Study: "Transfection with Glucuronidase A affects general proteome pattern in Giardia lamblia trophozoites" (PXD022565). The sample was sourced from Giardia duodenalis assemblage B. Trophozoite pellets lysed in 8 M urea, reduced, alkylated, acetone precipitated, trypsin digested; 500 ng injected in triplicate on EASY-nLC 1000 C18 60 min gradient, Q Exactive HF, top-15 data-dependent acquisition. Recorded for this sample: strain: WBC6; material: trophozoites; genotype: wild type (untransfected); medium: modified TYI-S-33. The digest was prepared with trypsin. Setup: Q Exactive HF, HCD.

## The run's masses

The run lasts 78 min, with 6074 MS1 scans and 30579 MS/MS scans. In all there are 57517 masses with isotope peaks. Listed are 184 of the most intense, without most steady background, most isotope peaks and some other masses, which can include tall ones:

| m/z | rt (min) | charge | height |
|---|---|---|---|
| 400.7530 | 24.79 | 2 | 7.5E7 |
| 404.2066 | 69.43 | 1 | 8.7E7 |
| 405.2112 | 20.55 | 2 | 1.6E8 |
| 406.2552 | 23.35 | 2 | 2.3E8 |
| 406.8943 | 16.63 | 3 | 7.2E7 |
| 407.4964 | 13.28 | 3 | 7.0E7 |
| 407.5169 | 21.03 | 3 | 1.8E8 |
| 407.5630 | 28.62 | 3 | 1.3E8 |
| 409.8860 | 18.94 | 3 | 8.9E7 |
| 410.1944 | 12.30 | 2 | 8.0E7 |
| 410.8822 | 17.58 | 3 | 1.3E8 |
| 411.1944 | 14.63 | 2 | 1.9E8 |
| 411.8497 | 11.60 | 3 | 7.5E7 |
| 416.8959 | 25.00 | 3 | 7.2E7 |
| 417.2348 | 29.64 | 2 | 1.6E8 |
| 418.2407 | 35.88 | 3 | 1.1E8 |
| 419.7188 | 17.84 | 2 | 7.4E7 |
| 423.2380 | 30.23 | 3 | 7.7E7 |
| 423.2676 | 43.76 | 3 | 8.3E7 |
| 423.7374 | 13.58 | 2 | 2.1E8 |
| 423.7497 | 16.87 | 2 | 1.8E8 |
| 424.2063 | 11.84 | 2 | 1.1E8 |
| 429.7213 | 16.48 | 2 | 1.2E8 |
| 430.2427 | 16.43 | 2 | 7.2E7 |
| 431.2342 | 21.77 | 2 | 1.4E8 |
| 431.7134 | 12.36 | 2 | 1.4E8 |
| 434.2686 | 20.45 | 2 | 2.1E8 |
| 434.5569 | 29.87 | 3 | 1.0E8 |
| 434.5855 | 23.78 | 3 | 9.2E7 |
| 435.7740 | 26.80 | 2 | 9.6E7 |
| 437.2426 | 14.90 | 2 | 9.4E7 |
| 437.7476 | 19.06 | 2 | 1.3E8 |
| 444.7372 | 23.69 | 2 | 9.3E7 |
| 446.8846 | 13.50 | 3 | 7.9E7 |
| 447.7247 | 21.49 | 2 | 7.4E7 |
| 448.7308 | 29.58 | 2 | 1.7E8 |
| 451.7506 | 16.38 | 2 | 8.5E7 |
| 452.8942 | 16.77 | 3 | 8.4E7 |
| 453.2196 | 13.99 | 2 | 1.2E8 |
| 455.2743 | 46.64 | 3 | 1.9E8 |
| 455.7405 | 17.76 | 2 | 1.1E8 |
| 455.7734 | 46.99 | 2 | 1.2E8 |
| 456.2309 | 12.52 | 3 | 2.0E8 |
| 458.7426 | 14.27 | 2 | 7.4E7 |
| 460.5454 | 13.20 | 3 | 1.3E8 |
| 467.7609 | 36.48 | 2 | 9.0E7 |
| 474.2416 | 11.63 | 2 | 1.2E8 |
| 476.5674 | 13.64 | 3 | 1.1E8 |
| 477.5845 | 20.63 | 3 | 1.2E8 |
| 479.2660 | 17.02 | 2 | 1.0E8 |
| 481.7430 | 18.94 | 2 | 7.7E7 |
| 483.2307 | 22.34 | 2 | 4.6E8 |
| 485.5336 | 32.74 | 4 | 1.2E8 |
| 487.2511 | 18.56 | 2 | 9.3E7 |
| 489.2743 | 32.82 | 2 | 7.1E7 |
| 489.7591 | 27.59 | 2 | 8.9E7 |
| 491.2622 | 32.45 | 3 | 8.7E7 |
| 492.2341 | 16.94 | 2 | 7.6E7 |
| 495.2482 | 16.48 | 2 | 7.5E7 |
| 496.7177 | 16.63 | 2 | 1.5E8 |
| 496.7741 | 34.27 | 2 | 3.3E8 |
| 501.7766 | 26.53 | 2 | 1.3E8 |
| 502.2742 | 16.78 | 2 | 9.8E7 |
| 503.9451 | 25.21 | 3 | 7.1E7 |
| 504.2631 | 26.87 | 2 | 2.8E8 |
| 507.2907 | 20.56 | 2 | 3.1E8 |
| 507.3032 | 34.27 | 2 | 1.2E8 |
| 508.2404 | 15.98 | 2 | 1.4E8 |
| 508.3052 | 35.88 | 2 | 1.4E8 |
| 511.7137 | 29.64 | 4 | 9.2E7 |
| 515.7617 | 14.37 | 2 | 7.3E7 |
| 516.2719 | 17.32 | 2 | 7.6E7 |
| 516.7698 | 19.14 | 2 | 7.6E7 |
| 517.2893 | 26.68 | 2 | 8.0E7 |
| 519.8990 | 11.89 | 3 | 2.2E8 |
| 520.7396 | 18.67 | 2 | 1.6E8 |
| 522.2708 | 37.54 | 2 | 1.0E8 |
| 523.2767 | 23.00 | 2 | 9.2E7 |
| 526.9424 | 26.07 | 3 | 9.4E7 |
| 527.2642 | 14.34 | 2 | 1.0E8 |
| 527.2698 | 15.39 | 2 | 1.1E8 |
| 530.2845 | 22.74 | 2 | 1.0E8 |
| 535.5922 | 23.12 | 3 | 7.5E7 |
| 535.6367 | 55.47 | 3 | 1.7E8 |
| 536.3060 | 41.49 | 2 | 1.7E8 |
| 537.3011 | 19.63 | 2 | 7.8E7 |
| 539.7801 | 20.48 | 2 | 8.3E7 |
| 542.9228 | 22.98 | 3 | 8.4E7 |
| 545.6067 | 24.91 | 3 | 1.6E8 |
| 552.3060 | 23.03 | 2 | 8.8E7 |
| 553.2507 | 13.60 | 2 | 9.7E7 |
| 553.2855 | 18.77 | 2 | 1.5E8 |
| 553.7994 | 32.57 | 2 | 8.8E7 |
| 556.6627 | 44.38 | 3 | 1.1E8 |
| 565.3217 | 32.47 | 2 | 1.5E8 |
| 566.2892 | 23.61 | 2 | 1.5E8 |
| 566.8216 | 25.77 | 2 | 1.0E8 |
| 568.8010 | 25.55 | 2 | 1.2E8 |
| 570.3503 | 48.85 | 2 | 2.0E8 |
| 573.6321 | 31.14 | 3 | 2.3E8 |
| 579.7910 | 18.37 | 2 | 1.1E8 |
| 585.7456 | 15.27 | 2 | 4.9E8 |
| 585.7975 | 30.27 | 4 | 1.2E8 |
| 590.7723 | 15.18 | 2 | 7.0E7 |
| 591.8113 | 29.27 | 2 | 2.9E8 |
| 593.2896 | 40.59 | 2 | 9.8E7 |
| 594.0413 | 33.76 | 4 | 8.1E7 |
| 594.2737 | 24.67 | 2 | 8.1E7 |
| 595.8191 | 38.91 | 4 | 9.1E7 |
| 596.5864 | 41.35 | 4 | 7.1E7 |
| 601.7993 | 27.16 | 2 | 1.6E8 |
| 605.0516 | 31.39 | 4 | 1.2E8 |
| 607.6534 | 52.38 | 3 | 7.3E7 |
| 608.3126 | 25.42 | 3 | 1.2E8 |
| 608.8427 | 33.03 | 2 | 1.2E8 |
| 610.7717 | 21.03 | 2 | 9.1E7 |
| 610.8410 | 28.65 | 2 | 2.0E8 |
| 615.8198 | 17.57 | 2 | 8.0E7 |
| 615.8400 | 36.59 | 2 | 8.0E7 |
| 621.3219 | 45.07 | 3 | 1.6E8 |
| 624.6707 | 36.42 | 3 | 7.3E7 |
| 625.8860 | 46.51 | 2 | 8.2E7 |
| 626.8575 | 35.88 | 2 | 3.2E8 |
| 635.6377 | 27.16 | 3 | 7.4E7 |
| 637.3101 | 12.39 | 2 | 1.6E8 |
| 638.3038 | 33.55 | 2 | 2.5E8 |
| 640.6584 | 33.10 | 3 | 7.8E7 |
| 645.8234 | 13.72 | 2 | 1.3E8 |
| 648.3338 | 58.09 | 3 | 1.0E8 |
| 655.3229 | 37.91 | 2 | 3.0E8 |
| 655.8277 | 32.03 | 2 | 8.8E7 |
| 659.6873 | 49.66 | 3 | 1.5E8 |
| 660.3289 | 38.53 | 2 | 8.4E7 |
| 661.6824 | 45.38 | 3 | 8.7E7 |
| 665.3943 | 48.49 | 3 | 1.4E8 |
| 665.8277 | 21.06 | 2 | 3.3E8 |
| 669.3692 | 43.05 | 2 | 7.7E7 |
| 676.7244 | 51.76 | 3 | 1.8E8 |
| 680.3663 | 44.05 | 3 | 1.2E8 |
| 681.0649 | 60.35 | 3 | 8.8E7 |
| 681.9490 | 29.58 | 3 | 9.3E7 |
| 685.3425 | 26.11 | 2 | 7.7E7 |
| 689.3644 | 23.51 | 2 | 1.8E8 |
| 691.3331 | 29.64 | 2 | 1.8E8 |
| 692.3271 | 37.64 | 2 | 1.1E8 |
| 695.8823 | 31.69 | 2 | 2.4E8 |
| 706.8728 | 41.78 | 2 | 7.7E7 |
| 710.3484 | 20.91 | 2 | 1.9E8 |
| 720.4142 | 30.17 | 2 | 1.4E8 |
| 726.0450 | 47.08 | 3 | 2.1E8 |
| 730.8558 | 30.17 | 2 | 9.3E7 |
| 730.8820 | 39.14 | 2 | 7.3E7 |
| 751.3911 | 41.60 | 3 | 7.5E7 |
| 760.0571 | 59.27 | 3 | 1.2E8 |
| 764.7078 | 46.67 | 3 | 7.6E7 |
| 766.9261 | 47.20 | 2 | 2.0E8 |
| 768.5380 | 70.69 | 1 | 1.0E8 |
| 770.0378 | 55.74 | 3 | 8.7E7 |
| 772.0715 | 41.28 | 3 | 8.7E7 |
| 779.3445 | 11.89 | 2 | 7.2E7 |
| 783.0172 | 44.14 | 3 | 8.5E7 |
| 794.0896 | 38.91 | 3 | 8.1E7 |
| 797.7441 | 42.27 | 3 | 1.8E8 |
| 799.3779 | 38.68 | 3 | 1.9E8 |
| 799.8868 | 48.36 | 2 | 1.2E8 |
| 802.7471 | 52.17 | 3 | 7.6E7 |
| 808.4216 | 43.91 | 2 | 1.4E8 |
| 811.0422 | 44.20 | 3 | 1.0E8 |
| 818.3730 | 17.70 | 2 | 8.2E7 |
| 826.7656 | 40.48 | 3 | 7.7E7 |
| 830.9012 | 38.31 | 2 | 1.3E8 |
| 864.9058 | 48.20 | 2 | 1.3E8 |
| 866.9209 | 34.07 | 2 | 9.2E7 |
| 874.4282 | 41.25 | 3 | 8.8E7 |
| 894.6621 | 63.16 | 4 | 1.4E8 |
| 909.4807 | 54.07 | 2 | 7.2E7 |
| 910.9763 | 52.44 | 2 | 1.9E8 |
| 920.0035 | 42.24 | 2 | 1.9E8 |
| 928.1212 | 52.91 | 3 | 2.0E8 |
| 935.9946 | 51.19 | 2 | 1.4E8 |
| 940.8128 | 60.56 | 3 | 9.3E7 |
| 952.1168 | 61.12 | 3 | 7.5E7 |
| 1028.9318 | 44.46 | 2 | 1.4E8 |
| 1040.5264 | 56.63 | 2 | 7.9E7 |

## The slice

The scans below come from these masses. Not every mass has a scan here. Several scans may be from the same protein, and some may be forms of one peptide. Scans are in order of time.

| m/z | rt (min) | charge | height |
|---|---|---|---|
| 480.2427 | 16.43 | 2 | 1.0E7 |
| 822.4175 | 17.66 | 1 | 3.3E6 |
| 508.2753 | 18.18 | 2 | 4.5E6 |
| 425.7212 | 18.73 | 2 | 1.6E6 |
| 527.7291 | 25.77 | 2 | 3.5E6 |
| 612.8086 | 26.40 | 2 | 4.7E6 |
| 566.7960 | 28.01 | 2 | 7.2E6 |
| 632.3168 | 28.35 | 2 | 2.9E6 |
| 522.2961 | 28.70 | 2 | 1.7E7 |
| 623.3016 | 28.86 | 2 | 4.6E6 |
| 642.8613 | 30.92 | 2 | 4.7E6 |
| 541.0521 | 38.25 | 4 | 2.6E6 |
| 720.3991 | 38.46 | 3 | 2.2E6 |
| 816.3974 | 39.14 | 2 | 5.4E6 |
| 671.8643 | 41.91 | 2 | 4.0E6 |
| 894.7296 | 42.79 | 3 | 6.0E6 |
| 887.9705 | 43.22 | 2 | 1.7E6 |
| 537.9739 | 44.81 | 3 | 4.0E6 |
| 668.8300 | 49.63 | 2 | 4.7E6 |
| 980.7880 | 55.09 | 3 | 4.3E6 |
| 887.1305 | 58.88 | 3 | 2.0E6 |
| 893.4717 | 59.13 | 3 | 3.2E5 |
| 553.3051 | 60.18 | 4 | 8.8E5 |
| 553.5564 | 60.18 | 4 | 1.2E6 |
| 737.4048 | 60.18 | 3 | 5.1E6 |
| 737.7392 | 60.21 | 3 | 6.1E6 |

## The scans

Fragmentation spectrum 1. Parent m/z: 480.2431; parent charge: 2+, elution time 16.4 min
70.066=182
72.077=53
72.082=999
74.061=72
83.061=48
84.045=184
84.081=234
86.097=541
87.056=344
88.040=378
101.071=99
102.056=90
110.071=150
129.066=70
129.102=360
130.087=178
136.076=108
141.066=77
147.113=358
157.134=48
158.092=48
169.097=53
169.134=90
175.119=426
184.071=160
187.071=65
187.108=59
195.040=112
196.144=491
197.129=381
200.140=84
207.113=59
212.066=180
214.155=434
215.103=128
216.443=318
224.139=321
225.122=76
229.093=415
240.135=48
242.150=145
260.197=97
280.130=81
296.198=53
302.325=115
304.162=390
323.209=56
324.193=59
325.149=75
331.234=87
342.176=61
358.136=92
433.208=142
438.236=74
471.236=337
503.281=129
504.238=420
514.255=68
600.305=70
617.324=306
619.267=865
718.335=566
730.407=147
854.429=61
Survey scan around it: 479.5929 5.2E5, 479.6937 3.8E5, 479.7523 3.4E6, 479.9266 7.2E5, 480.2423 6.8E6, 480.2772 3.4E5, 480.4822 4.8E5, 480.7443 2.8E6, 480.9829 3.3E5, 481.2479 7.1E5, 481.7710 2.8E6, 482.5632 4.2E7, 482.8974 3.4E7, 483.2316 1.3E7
Interpretation: QLVDAEER, secure
From: Axoneme-associated protein GASP-180 (QR46_2107, A0A132NUY5)
Annotated peaks: immonium V 72.082; y5 619.267; y6 718.335; immonium L/I 86.097; a2 214.155; y1 175.119; y4 504.238; y2 304.162; immonium D 88.040; precursor-H2O++ 471.236; b2-H2O 224.139; immonium E-H2O 84.045; b2 242.150; y3 433.208; internal VD 215.103; a1 101.071; immonium E 102.056; b2-NH3 225.122; b4-H2O 438.236; internal DA 187.071; internal VD-CO 187.108; b3-NH3 324.193; b3-H2O 323.209; y1-NH3 158.092
Probably mixed in: NNINGDALK (2+, m/z 479.75): y1 147.113; b2 229.093; y2 260.197; y3 331.234; b3 342.176; y5 503.281; y6 617.324; y7 730.407

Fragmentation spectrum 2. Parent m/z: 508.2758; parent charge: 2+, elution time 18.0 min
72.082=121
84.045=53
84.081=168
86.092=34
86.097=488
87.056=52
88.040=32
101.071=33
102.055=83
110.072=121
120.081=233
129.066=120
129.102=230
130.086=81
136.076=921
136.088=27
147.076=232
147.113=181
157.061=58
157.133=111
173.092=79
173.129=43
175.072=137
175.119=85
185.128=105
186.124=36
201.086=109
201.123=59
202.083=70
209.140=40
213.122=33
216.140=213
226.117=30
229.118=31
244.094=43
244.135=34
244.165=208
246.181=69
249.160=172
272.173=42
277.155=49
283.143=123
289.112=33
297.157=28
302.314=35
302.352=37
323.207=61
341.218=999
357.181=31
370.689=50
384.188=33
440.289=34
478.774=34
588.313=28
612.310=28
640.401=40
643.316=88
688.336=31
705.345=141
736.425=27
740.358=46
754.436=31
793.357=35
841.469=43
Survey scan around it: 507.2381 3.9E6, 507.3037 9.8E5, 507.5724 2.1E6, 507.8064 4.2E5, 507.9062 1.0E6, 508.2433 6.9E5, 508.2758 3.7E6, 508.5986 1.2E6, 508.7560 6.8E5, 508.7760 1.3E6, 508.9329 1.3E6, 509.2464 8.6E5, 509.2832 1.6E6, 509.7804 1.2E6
Interpretation: SSSNSLVPPK, secure
From: Axoneme-associated protein GASP-180 (QR46_2107, A0A132NUY5)
Annotated peaks: y3 341.218; immonium L/I 86.097; a2 147.076; y1-H2O 129.102; y2 244.165; y1 147.113; immonium K-NH3 84.081; b2 175.072; immonium V 72.082; y1-NH3 130.086; y3-H2O 323.207; b2-H2O 157.061; immonium N 87.056; y8 841.469; b3-H2O 244.094; y6 640.401; y4 440.289; internal SSN 289.112; y7 754.436; y7-H2O 736.425

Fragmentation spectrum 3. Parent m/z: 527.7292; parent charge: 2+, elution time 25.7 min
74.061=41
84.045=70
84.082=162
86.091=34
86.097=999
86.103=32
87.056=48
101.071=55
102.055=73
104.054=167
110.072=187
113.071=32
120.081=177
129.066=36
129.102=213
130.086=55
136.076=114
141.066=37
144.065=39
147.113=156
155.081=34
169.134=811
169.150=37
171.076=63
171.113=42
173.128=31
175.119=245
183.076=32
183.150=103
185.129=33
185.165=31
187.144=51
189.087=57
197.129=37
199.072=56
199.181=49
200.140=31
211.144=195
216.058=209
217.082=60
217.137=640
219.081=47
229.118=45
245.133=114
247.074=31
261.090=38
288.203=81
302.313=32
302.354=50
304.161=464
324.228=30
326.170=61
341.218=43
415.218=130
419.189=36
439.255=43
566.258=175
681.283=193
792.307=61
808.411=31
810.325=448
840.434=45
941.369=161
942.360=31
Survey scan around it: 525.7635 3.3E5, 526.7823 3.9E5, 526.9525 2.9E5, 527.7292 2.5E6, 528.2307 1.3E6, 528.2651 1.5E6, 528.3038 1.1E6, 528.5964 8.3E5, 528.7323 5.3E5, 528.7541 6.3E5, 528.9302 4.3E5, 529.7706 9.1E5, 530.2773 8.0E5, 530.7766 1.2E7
Interpretation: LMEDFDER, secure
From: Axoneme-associated protein GASP-180 (QR46_2107, A0A132NUY5)
Annotated peaks: immonium L/I 86.097; a2 217.137; y2 304.161; y6 810.325; y1 175.119; y5 681.283; immonium F 120.081; y4 566.258; immonium M 104.054; y7 941.369; b2 245.133; immonium E 102.055; immonium E-H2O 84.045; y6-H2O 792.307; internal ME 261.090; y3 419.189

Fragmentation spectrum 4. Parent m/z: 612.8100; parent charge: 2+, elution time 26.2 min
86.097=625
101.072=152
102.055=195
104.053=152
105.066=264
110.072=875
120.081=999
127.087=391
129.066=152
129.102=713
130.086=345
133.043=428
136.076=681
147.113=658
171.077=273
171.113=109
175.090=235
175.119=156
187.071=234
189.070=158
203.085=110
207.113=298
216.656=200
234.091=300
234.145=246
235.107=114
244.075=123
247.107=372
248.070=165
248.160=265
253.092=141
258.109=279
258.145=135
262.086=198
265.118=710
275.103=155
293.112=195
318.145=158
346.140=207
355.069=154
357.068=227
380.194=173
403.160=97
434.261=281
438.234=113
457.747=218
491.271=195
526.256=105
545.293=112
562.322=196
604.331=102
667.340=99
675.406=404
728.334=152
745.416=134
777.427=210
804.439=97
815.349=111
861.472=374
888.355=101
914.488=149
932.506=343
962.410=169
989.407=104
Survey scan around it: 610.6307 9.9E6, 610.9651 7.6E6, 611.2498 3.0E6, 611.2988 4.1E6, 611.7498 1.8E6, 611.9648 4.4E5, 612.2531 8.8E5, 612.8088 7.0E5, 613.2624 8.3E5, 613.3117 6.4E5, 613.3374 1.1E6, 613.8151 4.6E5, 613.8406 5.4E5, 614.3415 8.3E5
Interpretation: EYAGEIQSLSK, secure
From: Axoneme-associated protein GASP-180 (QR46_2107, A0A132NUY5)
Annotated peaks: y1-H2O 129.102; a2 265.118; immonium Y 136.076; y1 147.113; immonium L/I 86.097; y6 675.406; y8 861.472; y1-NH3 130.086; y9 932.506; y4 434.261; internal AGE 258.109; y2 234.145; y9-H2O++ 457.747; b3-H2O 346.140; y5 562.322; b2 293.112; a1 102.055; b2-H2O 275.103; immonium Q 101.072; y9-H2O 914.488; y5-NH3 545.293; b4-H2O 403.160; y7 804.439

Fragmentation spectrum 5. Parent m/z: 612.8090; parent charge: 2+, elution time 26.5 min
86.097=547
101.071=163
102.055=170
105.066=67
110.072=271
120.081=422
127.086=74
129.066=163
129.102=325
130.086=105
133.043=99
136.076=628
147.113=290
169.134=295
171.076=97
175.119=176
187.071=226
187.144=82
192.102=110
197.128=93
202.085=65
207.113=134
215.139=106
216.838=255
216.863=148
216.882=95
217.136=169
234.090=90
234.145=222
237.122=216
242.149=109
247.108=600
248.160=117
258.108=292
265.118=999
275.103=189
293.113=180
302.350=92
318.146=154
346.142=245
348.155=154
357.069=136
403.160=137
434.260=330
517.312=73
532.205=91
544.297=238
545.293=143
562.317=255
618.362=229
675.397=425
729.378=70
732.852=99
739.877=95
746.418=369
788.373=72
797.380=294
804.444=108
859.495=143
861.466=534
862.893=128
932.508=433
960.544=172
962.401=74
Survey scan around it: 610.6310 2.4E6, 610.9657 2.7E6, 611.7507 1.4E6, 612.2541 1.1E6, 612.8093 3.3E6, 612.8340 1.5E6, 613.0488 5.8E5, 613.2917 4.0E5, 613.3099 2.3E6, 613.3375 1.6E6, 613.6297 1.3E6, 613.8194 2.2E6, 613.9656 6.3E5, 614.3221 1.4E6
Same precursor as scan 4 and at about the same time. Shared peaks include scan 4's y1, y2, y4, y5, y6, y7, y8 and y9.
Interpretation: EYAGEIQSLSK, secure
From: Axoneme-associated protein GASP-180 (QR46_2107, A0A132NUY5)
Annotated peaks: a2 265.118; immonium Y 136.076; immonium L/I 86.097; y8 861.466; y9 932.508; y6 675.397; y4 434.260; y1-H2O 129.102; internal AGE 258.108; y1 147.113; y5 562.317; b3-H2O 346.142; internal GE 187.071; y2 234.145; b2-H2O 275.103; b2 293.113; a1 102.055; internal AG 129.066; immonium Q 101.071; y5-NH3 545.293; b4-H2O 403.160; internal IQ 242.149; y7 804.444; y1-NH3 130.086; b5-H2O 532.205

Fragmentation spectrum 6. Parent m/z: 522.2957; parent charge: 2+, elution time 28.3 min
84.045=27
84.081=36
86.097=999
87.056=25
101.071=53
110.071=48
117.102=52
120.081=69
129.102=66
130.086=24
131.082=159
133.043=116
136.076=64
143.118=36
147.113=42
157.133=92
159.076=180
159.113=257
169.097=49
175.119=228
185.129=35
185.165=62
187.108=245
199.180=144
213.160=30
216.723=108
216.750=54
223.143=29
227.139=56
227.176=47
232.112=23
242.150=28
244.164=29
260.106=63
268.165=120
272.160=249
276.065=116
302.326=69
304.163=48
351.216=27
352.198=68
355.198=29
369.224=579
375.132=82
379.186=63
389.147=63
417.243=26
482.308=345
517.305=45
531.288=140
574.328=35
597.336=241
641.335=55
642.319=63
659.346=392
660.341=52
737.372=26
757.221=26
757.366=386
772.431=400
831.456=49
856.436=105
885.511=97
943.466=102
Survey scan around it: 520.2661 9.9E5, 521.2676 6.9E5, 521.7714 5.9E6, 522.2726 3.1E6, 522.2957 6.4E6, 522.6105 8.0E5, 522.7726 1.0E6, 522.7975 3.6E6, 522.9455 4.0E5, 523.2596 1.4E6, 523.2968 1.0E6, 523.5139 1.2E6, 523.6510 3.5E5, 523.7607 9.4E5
Interpretation: SAIIQNLER, secure
From: Axoneme-associated protein GASP-180 (QR46_2107, A0A132NUY5)
Annotated peaks: immonium L/I 86.097; y6 772.431; y5 659.346; b3 272.160; y1 175.119; b2 159.076; a2 131.082; y4 531.288; y7 885.511; y5-NH3 642.319; y5-H2O 641.335; immonium Q 101.071; y2 304.163; a3 244.164; immonium E-H2O 84.045; y3 417.243; immonium N 87.056
Probably mixed in: VSVC[Carbamidomethyl]DIPPR (2+, m/z 521.77): b2 187.108; y3 369.224; y4 482.308; y5 597.336; y6 757.366; y7 856.436; y8 943.466

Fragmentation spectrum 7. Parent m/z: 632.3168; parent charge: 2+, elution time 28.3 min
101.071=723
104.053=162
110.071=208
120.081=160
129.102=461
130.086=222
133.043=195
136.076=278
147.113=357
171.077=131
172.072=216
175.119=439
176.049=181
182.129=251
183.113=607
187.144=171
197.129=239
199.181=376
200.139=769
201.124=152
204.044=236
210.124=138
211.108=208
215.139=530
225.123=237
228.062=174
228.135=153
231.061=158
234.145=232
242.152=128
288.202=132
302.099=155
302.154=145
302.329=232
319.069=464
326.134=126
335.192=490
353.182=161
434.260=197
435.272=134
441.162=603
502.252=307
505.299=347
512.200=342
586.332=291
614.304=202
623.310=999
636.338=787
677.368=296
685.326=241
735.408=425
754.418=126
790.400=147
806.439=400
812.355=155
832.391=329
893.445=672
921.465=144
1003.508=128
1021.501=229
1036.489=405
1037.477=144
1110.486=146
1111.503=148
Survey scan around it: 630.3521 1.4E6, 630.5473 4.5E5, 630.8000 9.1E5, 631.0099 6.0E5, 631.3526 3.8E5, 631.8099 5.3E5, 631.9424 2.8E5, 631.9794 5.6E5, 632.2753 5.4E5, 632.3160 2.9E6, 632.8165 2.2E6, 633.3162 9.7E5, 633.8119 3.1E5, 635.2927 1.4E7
Interpretation: ELQSENQFLR, probable
From: Axoneme-associated protein GASP-180 (QR46_2107, A0A132NUY5)
Annotated peaks: precursor-H2O++ 623.310; immonium Q 101.071; y7 893.445; a2 215.139; y1 175.119; y8-H2O++ 502.252; y5 677.368; b2-H2O 225.123; y8 1021.501; b3-H2O 353.182; immonium F 120.081; y3 435.272; y2 288.202; y8-H2O 1003.508

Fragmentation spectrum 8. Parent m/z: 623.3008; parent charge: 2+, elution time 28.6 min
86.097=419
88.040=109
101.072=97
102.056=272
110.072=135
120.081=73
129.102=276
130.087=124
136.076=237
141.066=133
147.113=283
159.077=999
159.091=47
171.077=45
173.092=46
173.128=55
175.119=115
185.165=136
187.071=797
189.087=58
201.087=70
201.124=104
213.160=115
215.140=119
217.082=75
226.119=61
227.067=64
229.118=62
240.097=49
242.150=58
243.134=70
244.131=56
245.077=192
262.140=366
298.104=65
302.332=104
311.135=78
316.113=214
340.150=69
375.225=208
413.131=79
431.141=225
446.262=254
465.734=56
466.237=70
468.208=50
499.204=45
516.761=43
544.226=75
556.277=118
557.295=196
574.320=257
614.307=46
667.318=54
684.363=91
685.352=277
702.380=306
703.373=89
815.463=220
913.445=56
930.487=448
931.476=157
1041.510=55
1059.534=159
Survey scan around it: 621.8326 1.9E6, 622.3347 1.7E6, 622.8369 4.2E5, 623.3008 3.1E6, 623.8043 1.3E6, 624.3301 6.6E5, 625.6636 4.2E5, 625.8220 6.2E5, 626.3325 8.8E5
Interpretation: DAEDIQQALDK, uncertain; else DAEDLQQALDK, uncertain
From: Axoneme-associated protein GASP-180 (QR46_2107, A0A132NUY5)
Annotated peaks (best match): a2 159.077; b2 187.071; y8 930.487; immonium L/I 86.097; y2 262.140; y6 702.380; y1 147.113; y6-NH3 685.352; y1-H2O 129.102; immonium E 102.056; y5 574.320; y4 446.262; b4 431.141; y7 815.463; b3 316.113; y3 375.225; y5-NH3 557.295; internal ED 245.077; y9 1059.534; y1-NH3 130.087; a1 88.040; internal DI-CO 201.124; immonium Q 101.072; y6-H2O 684.363; b4-H2O 413.131; internal ED-CO 217.082; b5 544.226; internal AE 201.087; b3-H2O 298.104; internal ED-H2O 227.067; internal DI 229.118; internal IQ 242.150; y2-H2O 244.131; internal AE-CO 173.092

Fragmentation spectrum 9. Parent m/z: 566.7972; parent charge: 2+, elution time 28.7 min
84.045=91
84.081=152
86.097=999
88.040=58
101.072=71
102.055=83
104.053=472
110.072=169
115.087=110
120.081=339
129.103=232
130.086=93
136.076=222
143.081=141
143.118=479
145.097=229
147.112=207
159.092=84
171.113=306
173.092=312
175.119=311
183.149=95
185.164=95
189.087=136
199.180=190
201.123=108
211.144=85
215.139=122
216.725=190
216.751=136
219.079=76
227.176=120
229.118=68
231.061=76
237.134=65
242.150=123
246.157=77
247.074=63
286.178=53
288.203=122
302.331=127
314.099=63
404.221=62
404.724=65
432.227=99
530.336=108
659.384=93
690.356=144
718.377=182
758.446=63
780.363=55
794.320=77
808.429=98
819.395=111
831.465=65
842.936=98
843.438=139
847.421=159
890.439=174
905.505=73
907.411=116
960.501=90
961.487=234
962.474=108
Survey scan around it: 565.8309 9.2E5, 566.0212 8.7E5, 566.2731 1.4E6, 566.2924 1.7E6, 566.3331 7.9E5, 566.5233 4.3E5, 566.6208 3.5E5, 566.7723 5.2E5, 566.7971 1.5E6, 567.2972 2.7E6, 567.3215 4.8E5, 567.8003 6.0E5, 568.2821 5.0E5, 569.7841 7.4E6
Interpretation: TALETELEAR, secure
From: Axoneme-associated protein GASP-180 (QR46_2107, A0A132NUY5)
Annotated peaks: immonium L/I 86.097; b2 173.092; y1 175.119; a2 145.097; y6 718.377; y7 847.421; immonium E-H2O 84.045; y8 960.501; immonium E 102.055; y2 246.157; b3 286.178

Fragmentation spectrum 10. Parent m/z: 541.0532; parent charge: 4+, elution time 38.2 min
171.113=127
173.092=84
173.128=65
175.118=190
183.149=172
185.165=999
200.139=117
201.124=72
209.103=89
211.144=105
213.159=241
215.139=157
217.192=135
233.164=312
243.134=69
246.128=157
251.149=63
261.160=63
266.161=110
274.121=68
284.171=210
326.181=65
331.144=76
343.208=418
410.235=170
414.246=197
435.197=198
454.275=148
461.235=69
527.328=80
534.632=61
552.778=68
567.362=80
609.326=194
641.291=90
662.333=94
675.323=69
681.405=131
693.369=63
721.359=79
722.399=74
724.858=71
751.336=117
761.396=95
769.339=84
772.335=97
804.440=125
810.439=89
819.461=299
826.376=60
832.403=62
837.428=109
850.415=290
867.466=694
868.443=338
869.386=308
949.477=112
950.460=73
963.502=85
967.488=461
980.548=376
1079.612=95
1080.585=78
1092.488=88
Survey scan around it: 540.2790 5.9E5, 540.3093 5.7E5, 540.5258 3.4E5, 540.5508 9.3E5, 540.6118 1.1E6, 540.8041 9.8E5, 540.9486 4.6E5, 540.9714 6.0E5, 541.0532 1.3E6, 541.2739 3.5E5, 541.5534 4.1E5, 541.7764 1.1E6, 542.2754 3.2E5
Interpretation: LVTLHDQSSVVLGENLGLHK at M+2, probable
From: Axoneme-associated protein GASP-180 (QR46_2107, A0A132NUY5)
Annotated peaks: a2 185.165; y8 867.466; y9 980.548; b2 213.159; y2 284.171; y4 454.275; y6 681.405; y2-H2O 266.161; y10 1079.612; y7 810.439; b9-H2O 963.502; y5 567.362; b10 1080.585

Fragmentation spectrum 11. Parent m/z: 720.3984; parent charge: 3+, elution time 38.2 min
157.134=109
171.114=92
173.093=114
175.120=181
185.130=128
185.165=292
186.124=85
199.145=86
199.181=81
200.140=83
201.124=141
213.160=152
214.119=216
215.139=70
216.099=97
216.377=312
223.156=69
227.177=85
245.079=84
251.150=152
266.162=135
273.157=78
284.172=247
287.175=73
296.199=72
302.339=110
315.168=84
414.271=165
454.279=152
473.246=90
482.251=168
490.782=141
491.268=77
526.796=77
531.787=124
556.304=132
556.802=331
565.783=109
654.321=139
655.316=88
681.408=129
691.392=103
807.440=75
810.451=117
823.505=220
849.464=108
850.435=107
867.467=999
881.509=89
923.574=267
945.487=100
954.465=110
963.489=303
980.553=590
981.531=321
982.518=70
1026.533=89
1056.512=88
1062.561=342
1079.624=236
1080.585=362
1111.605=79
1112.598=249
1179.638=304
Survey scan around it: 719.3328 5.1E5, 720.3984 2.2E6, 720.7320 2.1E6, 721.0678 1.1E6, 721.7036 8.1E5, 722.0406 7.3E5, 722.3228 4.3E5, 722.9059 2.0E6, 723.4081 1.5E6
Interpretation: LVTLHDQSSVVLGENLGLHK, probable
From: Axoneme-associated protein GASP-180 (QR46_2107, A0A132NUY5)
Annotated peaks: y8 867.467; y9 980.553; b10 1080.585; b10-H2O 1062.561; b11 1179.638; b9-H2O 963.489; a2 185.165; y2 284.172; y10 1079.624; b9-H2O++ 482.251; b2 213.160; y4 454.279; internal LH 251.150; internal VT 201.124; y9++ 490.782; y2-H2O 266.162; y6 681.408; b10-H2O++ 531.787; y7 810.451; y8-H2O 849.464; y8-NH3 850.435; internal QS 216.099; internal LG 171.114; internal VV 199.145; b7 807.440; b3-H2O 296.199; internal TL 215.139; internal LH-CO 223.156

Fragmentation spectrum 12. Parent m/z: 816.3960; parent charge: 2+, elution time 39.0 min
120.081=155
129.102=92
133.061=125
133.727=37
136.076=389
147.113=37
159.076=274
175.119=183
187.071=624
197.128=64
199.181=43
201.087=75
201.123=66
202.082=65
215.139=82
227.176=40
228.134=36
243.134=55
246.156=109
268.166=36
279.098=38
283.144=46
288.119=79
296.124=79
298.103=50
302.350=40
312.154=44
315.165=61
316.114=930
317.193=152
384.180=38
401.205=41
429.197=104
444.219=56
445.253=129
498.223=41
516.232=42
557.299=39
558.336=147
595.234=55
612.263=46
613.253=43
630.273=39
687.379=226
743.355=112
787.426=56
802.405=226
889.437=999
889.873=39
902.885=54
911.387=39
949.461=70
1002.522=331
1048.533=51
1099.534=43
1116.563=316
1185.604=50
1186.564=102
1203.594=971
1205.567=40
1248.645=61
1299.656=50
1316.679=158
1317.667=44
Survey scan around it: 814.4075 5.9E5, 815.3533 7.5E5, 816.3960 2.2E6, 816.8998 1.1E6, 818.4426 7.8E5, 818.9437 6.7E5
Interpretation: DAEISNLSDELQAAR, secure
From: Axoneme-associated protein GASP-180 (QR46_2107, A0A132NUY5)
Annotated peaks: y8 889.437; y11 1203.594; b3 316.114; b2 187.071; y9 1002.522; y10 1116.563; a2 159.076; y6 687.379; y7 802.405; y1 175.119; y12 1316.679; y3 317.193; y5 558.336; y4 445.253; b7 743.355; y2 246.156; b4 429.197; y11-NH3 1186.564; internal EI-CO 215.139; a3 288.119; internal AE 201.087; internal IS 201.123; internal SN 202.082; internal ISN 315.165; internal EI 243.134; y12-NH3 1299.656; b3-H2O 298.103; b6-H2O 612.263; y10-NH3 1099.534; b5 516.232; b5-H2O 498.223; a4 401.205; b6 630.273; internal NL 228.134

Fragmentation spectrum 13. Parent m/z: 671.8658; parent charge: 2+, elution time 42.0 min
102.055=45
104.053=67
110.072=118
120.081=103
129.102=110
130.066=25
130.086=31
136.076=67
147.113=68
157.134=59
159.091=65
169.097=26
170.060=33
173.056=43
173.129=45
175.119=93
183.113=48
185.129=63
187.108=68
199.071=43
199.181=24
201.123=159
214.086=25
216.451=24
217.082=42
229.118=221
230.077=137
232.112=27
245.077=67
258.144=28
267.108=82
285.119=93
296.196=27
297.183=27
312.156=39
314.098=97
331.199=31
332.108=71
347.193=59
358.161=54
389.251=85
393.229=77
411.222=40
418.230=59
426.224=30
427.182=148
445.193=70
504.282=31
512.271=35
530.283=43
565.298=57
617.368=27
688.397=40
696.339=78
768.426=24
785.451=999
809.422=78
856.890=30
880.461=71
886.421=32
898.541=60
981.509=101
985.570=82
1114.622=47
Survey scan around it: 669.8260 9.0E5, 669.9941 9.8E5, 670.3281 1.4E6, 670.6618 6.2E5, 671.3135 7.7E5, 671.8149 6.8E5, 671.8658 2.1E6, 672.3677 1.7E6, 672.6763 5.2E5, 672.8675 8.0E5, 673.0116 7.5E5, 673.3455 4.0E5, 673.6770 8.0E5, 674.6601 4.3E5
Interpretation: LDESLPALDTLR, secure
From: Axoneme-associated protein GASP-180 (QR46_2107, A0A132NUY5)
Annotated peaks: y7 785.451; b2 229.118; a2 201.123; b4-H2O 427.182; internal DES-H2O 314.098; y1 175.119; y3 389.251; y9 985.570; y7++ 393.229; internal DES 332.108; b4 445.193; internal DE 245.077; internal AL 185.129; y8 898.541; internal AL-CO 157.134; b3 358.161; y10 1114.622; immonium E 102.055; internal ES-H2O 199.071; internal ES 217.082; y6 688.397; y4 504.282; y5 617.368; internal PA 169.097; y7-NH3 768.426
Probably mixed in: GDGMTALMFAAEK (2+, m/z 671.31): y1 147.113; b2 173.056; b3 230.077; y3 347.193; y4 418.230; y5 565.298; y6 696.339; y7 809.422; y8 880.461; y9 981.509

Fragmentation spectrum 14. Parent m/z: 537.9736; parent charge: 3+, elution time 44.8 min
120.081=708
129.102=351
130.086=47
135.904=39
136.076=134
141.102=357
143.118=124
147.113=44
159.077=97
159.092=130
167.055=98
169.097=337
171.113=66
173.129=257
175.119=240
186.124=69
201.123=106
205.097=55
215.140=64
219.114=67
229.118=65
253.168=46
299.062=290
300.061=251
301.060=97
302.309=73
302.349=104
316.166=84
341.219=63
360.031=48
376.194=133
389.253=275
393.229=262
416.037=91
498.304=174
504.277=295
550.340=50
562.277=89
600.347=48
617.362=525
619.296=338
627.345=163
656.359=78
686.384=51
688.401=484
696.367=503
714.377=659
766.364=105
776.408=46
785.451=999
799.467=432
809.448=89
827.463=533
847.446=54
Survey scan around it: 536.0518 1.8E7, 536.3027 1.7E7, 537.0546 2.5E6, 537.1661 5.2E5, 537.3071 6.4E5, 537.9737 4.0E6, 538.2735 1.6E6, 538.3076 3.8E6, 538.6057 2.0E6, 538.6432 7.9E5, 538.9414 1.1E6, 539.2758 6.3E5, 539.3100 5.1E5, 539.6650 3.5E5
Against scan 13, this peptide measures about 269.18 Da heavier. Shared peaks include that scan's y1, y3, y4, y5, y6, y7 and y7++. Moved by the same mass: scan 13's b2 to 498.304 (b4 here), b3 to 627.345 (b5 here), b4 to 714.377 (b6 here).
Interpretation: LRLDESLPALDTLR, secure
From: Axoneme-associated protein GASP-180 (QR46_2107, A0A132NUY5)
Annotated peaks: y7 785.451; b6 714.377; b7 827.463; y5 617.362; b6-H2O 696.367; y6 688.401; a7 799.467; internal PA-CO 141.102; internal PA 169.097; y4 504.277; y3 389.253; y7++ 393.229; internal SL-CO 173.129; y1 175.119; b4 498.304; b5 627.345; internal SL 201.123; b7-H2O 809.448; y3-H2O++ 186.124; internal LD 229.118; internal TL 215.140; a6 686.384; b2-NH3 253.168
Probably mixed in: GKPAFAFGAFGWSNR (3+, m/z 538.27): y3 376.194; y4 562.277; y5 619.296; y6 766.364; b8 776.408; b9 847.446

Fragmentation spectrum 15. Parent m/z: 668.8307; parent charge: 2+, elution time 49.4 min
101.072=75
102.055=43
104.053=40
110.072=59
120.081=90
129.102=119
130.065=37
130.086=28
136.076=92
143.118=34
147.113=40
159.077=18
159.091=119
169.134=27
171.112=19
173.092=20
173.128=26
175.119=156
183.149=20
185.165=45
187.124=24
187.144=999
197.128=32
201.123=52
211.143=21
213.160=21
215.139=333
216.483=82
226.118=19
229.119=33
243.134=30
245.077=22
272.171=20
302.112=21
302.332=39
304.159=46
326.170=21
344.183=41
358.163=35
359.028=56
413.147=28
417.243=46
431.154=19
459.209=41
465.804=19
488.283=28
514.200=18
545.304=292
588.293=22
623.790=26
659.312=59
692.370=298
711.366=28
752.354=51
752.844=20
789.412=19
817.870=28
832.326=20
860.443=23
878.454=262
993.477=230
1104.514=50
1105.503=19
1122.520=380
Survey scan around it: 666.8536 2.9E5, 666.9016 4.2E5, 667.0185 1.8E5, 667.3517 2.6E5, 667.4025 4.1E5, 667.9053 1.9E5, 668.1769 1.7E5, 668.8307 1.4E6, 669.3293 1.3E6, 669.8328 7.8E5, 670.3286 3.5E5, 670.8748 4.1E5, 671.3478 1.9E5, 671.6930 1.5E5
Interpretation: TLEDWFGAIER, secure
From: Axoneme-associated protein GASP-180 (QR46_2107, A0A132NUY5)
Annotated peaks: a2 187.144; y9 1122.520; b2 215.139; y6 692.370; y5 545.304; y7 878.454; y8 993.477; y1 175.119; immonium W 159.091; immonium F 120.081; y9-H2O 1104.514; y2 304.159; y3 417.243; immonium E 102.055; b4 459.209; b3 344.183; internal LED 358.163; b2-H2O 197.128; internal LE 243.134; y4 488.283; internal EDW-H2O 413.147; y7-H2O 860.443; internal ED 245.077; b3-H2O 326.170; internal DW 302.112; y9-NH3 1105.503; internal EDW 431.154

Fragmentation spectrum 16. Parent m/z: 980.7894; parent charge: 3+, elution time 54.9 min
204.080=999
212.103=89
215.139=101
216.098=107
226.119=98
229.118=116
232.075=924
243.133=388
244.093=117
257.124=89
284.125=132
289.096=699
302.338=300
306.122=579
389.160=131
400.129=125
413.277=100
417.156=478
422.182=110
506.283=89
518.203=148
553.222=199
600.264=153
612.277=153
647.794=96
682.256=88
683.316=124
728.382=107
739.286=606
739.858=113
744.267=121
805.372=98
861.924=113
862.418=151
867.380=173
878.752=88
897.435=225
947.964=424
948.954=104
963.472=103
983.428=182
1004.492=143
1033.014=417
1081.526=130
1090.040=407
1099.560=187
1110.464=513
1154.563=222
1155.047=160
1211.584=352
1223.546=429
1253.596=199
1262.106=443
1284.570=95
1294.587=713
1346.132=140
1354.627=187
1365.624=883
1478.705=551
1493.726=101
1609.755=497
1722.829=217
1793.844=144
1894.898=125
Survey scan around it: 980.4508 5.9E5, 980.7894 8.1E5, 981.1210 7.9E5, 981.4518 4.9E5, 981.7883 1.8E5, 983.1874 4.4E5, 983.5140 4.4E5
Interpretation: C[Carbamidomethyl]AGQTNENGLTALMIAALENKGEMC[Carbamidomethyl]SR at M+1, secure
From: Axoneme-associated protein GASP-180 (QR46_2107, A0A132NUY5)
Annotated peaks: a2 204.080; b2 232.075; y12 1365.624; y11 1294.587; b3 289.096; y6 739.286; y13 1478.705; y9 1110.464; y14 1609.755; b4 417.156; y23++ 1262.106; y10 1223.546; y17++ 947.964; y19++ 1033.014; y20++ 1090.040; internal LE 243.133; y22++ 1211.584; y16++ 897.435; y21++ 1154.563; y15 1722.829; y23-NH3++ 1253.596; y4 553.222; y25++ 1354.627; y7 867.380; y10++ 612.277; b5 518.203; y18++ 1004.492; y25-NH3++ 1346.132; a4 389.160; y20-NH3++ 1081.526; b4-NH3 400.129; y17 1894.898; y12++ 683.316; b7-NH3 744.267; internal NE 244.093; y13++ 739.858; y15++ 861.924; y3 422.182; internal TN 216.098; internal LT 215.139; y14++ 805.372; y11++ 647.794; internal AGQ 257.124; y5 682.256

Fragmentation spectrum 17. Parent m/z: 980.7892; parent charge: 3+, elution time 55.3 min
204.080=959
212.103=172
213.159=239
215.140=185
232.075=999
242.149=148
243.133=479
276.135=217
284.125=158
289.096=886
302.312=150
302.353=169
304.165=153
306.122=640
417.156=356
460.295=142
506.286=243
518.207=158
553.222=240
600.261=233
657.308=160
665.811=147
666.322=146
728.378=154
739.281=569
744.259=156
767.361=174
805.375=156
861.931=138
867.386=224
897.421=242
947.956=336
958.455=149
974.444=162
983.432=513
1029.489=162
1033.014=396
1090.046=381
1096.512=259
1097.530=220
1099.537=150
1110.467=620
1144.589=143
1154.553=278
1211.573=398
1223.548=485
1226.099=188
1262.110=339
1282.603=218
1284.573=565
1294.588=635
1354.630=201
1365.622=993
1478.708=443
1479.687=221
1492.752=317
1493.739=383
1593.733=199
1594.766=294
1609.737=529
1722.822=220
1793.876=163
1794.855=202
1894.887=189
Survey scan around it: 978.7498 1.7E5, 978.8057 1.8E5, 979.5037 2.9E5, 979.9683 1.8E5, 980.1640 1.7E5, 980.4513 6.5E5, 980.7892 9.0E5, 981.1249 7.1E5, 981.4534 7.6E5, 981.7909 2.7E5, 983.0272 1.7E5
Interpretation: C[Carbamidomethyl]AGQTNENGLTALMIAALENKGEMC[Carbamidomethyl]SR at M+1, secure
From: Axoneme-associated protein GASP-180 (QR46_2107, A0A132NUY5)
Annotated peaks: b2 232.075; y12 1365.622; a2 204.080; b3 289.096; y11 1294.588; y9 1110.467; y6 739.281; y14 1609.737; y10 1223.548; internal LE 243.133; y13 1478.708; y22++ 1211.573; y19++ 1033.014; y20++ 1090.046; b4 417.156; y23++ 1262.110; y17++ 947.956; y21++ 1154.553; y16++ 897.421; y4 553.222; y7 867.386; y15 1722.822; y25++ 1354.630; y17 1894.887; internal LT 215.140; y16 1793.876; precursor-H2O+++ 974.444; b5 518.207; b7-NH3 744.259; y14++ 805.375; y15++ 861.931

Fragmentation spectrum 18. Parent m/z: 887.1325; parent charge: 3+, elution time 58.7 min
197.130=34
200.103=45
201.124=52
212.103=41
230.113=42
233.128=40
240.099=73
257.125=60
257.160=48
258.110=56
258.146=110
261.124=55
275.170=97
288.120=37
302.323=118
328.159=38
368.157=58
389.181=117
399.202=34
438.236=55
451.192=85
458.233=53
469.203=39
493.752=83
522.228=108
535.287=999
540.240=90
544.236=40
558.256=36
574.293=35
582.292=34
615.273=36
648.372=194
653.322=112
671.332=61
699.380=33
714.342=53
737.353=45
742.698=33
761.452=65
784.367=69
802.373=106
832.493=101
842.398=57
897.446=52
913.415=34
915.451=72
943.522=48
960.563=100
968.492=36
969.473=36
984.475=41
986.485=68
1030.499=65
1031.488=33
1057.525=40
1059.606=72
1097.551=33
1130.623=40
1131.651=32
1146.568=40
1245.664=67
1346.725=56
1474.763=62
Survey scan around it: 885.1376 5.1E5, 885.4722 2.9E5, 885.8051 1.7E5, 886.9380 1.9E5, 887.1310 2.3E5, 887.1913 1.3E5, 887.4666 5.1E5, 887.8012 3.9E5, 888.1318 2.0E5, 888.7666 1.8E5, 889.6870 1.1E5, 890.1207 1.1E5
Interpretation: EQQTALMLAAGAGATDAVQALLPYQK, secure
From: Axoneme-associated protein GASP-180 (QR46_2107, A0A132NUY5)
Annotated peaks: y4 535.287; y5 648.372; internal PYQ 389.181; b6-H2O 653.322; y2-NH3 258.146; b7 802.373; y7 832.493; y8 960.563; y2 275.170; b5-H2O 540.240; b2-H2O 240.099; y9 1059.606; b8 915.451; b7-H2O 784.367; b9 986.485; y11 1245.664; y6 761.452; y14 1474.763; b6 671.332; internal QQ 257.125; b3-H2O 368.157; b2 258.110; y12 1346.725; internal PY 261.124; y3 438.236; b8-H2O 897.446; y8-NH3 943.522; y2-H2O 257.160; internal QA 200.103; a2 230.113; b10 1057.525; internal PY-CO 233.128; b4-H2O 469.203; internal ATD 288.120; b9-NH3 969.473; b9-H2O 968.492; b5 558.256; b11-NH3 1097.551

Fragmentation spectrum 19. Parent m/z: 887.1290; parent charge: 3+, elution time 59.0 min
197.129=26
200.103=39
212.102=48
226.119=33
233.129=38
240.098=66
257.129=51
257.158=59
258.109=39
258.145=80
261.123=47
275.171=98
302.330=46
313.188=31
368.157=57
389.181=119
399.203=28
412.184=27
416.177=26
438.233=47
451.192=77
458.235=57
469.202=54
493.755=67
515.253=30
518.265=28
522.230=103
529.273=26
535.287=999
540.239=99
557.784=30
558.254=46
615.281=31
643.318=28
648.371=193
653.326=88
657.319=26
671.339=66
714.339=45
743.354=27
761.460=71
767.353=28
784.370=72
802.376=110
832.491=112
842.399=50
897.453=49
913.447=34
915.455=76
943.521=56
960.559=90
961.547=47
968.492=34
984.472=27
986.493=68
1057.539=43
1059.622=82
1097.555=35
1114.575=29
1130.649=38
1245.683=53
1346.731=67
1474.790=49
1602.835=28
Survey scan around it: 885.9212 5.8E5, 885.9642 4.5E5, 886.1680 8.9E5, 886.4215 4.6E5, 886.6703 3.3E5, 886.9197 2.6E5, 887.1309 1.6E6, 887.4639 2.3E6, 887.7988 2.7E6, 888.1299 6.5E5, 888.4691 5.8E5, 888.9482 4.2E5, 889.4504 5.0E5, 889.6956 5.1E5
Same precursor as scan 18 and at about the same time. Shared peaks include scan 18's y5, y6, y7, y8, y9, y11, y12 and y14.
Interpretation: EQQTALMLAAGAGATDAVQALLPYQK, secure
From: Axoneme-associated protein GASP-180 (QR46_2107, A0A132NUY5)
Annotated peaks: y4 535.287; y5 648.371; internal PYQ 389.181; y7 832.491; b7 802.376; b5-H2O 540.239; y2 275.171; y8 960.559; b6-H2O 653.326; y9 1059.622; y2-NH3 258.145; b8 915.455; b7-H2O 784.370; y6 761.460; b9 986.493; y12 1346.731; b2-H2O 240.098; b6 671.339; b3-H2O 368.157; y8-NH3 943.521; b4-H2O 469.202; y11 1245.683; b8-H2O 897.453; y14 1474.790; y3 438.233; internal PY 261.123; b5 558.254; b10 1057.539; internal QA 200.103; b2 258.109; internal PY-CO 233.129; y10 1130.649; b9-H2O 968.492; internal QAL 313.188; b11 1114.575; y4-NH3 518.265; y16 1602.835

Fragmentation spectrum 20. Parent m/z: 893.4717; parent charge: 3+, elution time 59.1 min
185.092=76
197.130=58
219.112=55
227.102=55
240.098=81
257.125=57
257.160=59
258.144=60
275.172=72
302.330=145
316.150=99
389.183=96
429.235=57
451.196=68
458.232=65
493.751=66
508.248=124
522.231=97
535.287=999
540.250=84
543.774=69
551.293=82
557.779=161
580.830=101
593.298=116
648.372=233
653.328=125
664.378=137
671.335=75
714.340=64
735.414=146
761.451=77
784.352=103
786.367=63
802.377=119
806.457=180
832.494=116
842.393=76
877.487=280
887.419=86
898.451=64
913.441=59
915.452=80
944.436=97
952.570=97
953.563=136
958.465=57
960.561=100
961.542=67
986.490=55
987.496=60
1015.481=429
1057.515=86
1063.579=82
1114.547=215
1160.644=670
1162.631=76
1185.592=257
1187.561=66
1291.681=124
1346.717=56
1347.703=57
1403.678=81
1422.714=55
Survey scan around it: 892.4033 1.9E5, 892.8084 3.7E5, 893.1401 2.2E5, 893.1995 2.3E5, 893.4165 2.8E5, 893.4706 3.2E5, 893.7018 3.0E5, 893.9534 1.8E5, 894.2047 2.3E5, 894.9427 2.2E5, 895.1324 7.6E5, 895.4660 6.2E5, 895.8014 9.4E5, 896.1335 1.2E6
Interpretation: EQQTALM[Oxidation]LAAGAGATDAVQALLPYQK at M+3, probable
From: Axoneme-associated protein GASP-180 (QR46_2107, A0A132NUY5)
Annotated peaks: y4 535.287; y5 648.372; b6-H2O 653.328; y7 832.494; internal PYQ 389.183; b2-H2O 240.098; y6 761.451; b6 671.335; y2 275.172; y2-NH3 258.144; y2-H2O 257.160; b8-H2O 913.441; internal AGAG 257.125

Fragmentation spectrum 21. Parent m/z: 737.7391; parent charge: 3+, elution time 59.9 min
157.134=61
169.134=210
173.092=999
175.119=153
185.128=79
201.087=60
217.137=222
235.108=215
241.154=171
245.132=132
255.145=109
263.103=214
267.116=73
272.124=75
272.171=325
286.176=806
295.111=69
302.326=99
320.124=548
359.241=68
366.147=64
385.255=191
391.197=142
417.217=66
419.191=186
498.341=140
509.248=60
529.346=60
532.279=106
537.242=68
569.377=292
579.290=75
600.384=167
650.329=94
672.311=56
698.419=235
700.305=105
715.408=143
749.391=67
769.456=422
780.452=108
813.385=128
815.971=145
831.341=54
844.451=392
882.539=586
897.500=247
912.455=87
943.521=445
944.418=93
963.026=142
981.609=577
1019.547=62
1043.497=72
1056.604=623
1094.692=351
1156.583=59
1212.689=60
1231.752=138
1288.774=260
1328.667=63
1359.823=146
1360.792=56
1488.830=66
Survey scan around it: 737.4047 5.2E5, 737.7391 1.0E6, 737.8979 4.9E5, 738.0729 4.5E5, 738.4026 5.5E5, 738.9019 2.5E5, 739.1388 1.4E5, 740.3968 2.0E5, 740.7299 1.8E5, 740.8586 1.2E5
Interpretation: TALMYAAEAGHLVIAEALLPR at M+1, secure
From: Axoneme-associated protein GASP-180 (QR46_2107, A0A132NUY5)
Annotated peaks: b2 173.092; b3 286.176; y8 882.539; y9 981.609; y7 769.456; y10 1094.692; y2 272.171; y5 569.377; y12 1288.774; y17++ 897.500; y6 698.419; internal LM-CO 217.137; internal YA 235.108; y3 385.255; y1 175.119; y13 1359.823; y16++ 815.971; y18++ 963.026; y4 498.341; y11 1231.752; internal LM 245.132; y2-NH3 255.145; y15++ 780.452; internal AL 185.128; internal AAE 272.124; internal MY-CO 267.116; internal MY 295.111; b4 417.217; internal MYA 366.147; b13 1328.667; internal AL-CO 157.134; internal AE 201.087

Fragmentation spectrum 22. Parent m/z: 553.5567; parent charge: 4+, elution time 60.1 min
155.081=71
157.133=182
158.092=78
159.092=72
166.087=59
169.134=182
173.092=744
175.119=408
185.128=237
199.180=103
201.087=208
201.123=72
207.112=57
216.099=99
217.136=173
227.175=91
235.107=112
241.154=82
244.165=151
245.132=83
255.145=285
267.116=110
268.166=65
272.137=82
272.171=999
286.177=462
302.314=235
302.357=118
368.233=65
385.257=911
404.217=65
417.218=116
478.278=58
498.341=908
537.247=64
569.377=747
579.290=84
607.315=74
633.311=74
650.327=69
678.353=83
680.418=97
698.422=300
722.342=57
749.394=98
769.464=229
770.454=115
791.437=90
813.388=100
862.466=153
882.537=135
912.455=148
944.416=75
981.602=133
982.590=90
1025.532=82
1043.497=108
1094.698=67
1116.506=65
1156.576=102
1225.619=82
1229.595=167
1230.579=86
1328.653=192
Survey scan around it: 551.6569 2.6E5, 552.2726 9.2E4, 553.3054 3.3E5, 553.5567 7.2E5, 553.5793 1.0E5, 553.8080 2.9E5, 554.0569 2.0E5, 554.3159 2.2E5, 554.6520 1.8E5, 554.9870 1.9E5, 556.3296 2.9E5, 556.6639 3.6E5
Interpretation: TALMYAAEAGHLVIAEALLPR at M+1, secure
From: Axoneme-associated protein GASP-180 (QR46_2107, A0A132NUY5)
Annotated peaks: y2 272.171; y3 385.257; y4 498.341; y5 569.377; b2 173.092; b3 286.177; y1 175.119; y6 698.422; y2-NH3 255.145; internal AL 185.128; y7 769.464; internal AE 201.087; b13 1328.653; internal AL-CO 157.133; internal LM-CO 217.136; b12 1229.595; y8 882.537; y9 981.602; b4 417.218; internal YA 235.107; internal LL-CO 199.180; y13++ 680.418; internal LL 227.175; internal LM 245.132; y1-NH3 158.092; b6-H2O 633.311; b2-H2O 155.081; y10 1094.698; b3-H2O 268.166; y3-NH3 368.233; b11 1116.506; internal YA-CO 207.112

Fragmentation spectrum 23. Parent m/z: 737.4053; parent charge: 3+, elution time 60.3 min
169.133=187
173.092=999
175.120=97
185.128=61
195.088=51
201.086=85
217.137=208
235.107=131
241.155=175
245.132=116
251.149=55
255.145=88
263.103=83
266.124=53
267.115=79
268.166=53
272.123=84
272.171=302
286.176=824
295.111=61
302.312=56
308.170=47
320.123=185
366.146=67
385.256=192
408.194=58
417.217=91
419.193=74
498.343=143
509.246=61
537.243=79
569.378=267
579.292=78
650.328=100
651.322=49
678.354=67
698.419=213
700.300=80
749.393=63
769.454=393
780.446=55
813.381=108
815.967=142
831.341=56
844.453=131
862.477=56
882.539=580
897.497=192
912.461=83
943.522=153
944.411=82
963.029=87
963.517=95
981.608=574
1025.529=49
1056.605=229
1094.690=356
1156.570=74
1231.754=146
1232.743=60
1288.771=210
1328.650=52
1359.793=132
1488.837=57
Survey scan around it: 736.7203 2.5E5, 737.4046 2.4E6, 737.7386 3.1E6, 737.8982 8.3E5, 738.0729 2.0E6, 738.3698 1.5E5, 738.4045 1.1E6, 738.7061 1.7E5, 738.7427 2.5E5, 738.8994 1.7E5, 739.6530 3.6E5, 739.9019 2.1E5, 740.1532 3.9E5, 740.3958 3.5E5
Interpretation: TALMYAAEAGHLVIAEALLPR, secure
From: Axoneme-associated protein GASP-180 (QR46_2107, A0A132NUY5)
Annotated peaks: b2 173.092; b3 286.176; y8 882.539; y9 981.608; y7 769.454; y10 1094.690; y2 272.171; y5 569.378; y6 698.419; y12 1288.771; internal LM-CO 217.137; y3 385.256; y17++ 897.497; y11 1231.754; y4 498.343; y16++ 815.967; y13 1359.793; internal YA 235.107; internal LM 245.132; y1 175.120; b4 417.217; y2-NH3 255.145; y18++ 963.029; internal AE 201.086; internal AAE 272.123; internal MY-CO 267.115; internal MYA 366.146; internal MY 295.111; internal AL 185.128; internal LMY 408.194; y14 1488.837; y15++ 780.446; internal HL 251.149; internal AGH 266.124; b3-H2O 268.166; b13 1328.650; internal GH 195.088; b6 651.322; internal GHL 308.170
Probably mixed in: DFGVLVEDAGIALR (2+, m/z 737.90): b2 263.103; b3 320.123; b4 419.193; y8 844.453; y9 943.522; y10 1056.605

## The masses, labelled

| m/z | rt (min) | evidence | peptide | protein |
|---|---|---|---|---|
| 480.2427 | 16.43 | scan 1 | QLVDAEER | Axoneme-associated protein GASP-180 (A0A132NUY5) |
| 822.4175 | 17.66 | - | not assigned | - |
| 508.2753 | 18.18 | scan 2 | SSSNSLVPPK | Axoneme-associated protein GASP-180 (A0A132NUY5) |
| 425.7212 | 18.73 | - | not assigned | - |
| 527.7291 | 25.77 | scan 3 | LMEDFDER | Axoneme-associated protein GASP-180 (A0A132NUY5) |
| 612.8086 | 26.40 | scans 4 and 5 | EYAGEIQSLSK | Axoneme-associated protein GASP-180 (A0A132NUY5) |
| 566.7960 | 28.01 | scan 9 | TALETELEAR | Axoneme-associated protein GASP-180 (A0A132NUY5) |
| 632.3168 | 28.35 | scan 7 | ELQSENQFLR | Axoneme-associated protein GASP-180 (A0A132NUY5) |
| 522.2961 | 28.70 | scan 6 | SAIIQNLER | Axoneme-associated protein GASP-180 (A0A132NUY5) |
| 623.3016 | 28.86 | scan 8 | DAEDIQQALDK (I or L uncertain) | Axoneme-associated protein GASP-180 (A0A132NUY5) |
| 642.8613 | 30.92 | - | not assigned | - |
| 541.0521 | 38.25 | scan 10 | LVTLHDQSSVVLGENLGLHK at M+2 | Axoneme-associated protein GASP-180 (A0A132NUY5) |
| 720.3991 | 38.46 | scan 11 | LVTLHDQSSVVLGENLGLHK | Axoneme-associated protein GASP-180 (A0A132NUY5) |
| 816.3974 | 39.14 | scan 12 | DAEISNLSDELQAAR | Axoneme-associated protein GASP-180 (A0A132NUY5) |
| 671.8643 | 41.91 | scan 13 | LDESLPALDTLR | Axoneme-associated protein GASP-180 (A0A132NUY5) |
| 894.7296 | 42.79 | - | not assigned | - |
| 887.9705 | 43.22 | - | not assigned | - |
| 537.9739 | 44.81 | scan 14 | LRLDESLPALDTLR | Axoneme-associated protein GASP-180 (A0A132NUY5) |
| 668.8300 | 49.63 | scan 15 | TLEDWFGAIER | Axoneme-associated protein GASP-180 (A0A132NUY5) |
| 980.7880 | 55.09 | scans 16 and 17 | C[Carbamidomethyl]AGQTNENGLTALMIAALENKGEMC[Carbamidomethyl]SR at M+1 | Axoneme-associated protein GASP-180 (A0A132NUY5) |
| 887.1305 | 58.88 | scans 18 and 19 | EQQTALMLAAGAGATDAVQALLPYQK | Axoneme-associated protein GASP-180 (A0A132NUY5) |
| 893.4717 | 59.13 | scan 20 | EQQTALM[Oxidation]LAAGAGATDAVQALLPYQK at M+3 | Axoneme-associated protein GASP-180 (A0A132NUY5) |
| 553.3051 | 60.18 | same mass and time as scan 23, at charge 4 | TALMYAAEAGHLVIAEALLPR | Axoneme-associated protein GASP-180 (A0A132NUY5) |
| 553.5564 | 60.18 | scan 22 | TALMYAAEAGHLVIAEALLPR at M+1 | Axoneme-associated protein GASP-180 (A0A132NUY5) |
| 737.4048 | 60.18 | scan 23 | TALMYAAEAGHLVIAEALLPR | Axoneme-associated protein GASP-180 (A0A132NUY5) |
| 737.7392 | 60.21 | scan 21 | TALMYAAEAGHLVIAEALLPR at M+1 | Axoneme-associated protein GASP-180 (A0A132NUY5) |

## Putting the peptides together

- Scans 1, 2, 3, 4, 5, 6, 7, 8, 9, 10, 11, 12, 13, 14, 15, 16, 17, 18, 19, 20, 21, 22 and 23: 16 peptides of Axoneme-associated protein GASP-180 (QR46_2107, A0A132NUY5). These scans cover residues 5-15, 59-85, 97-122, 131-151, 218-237, 245-264, 291-299, 475-493, 509-523, 712-722, 730-737, 814-823 and 852-865 of its 1039 residues.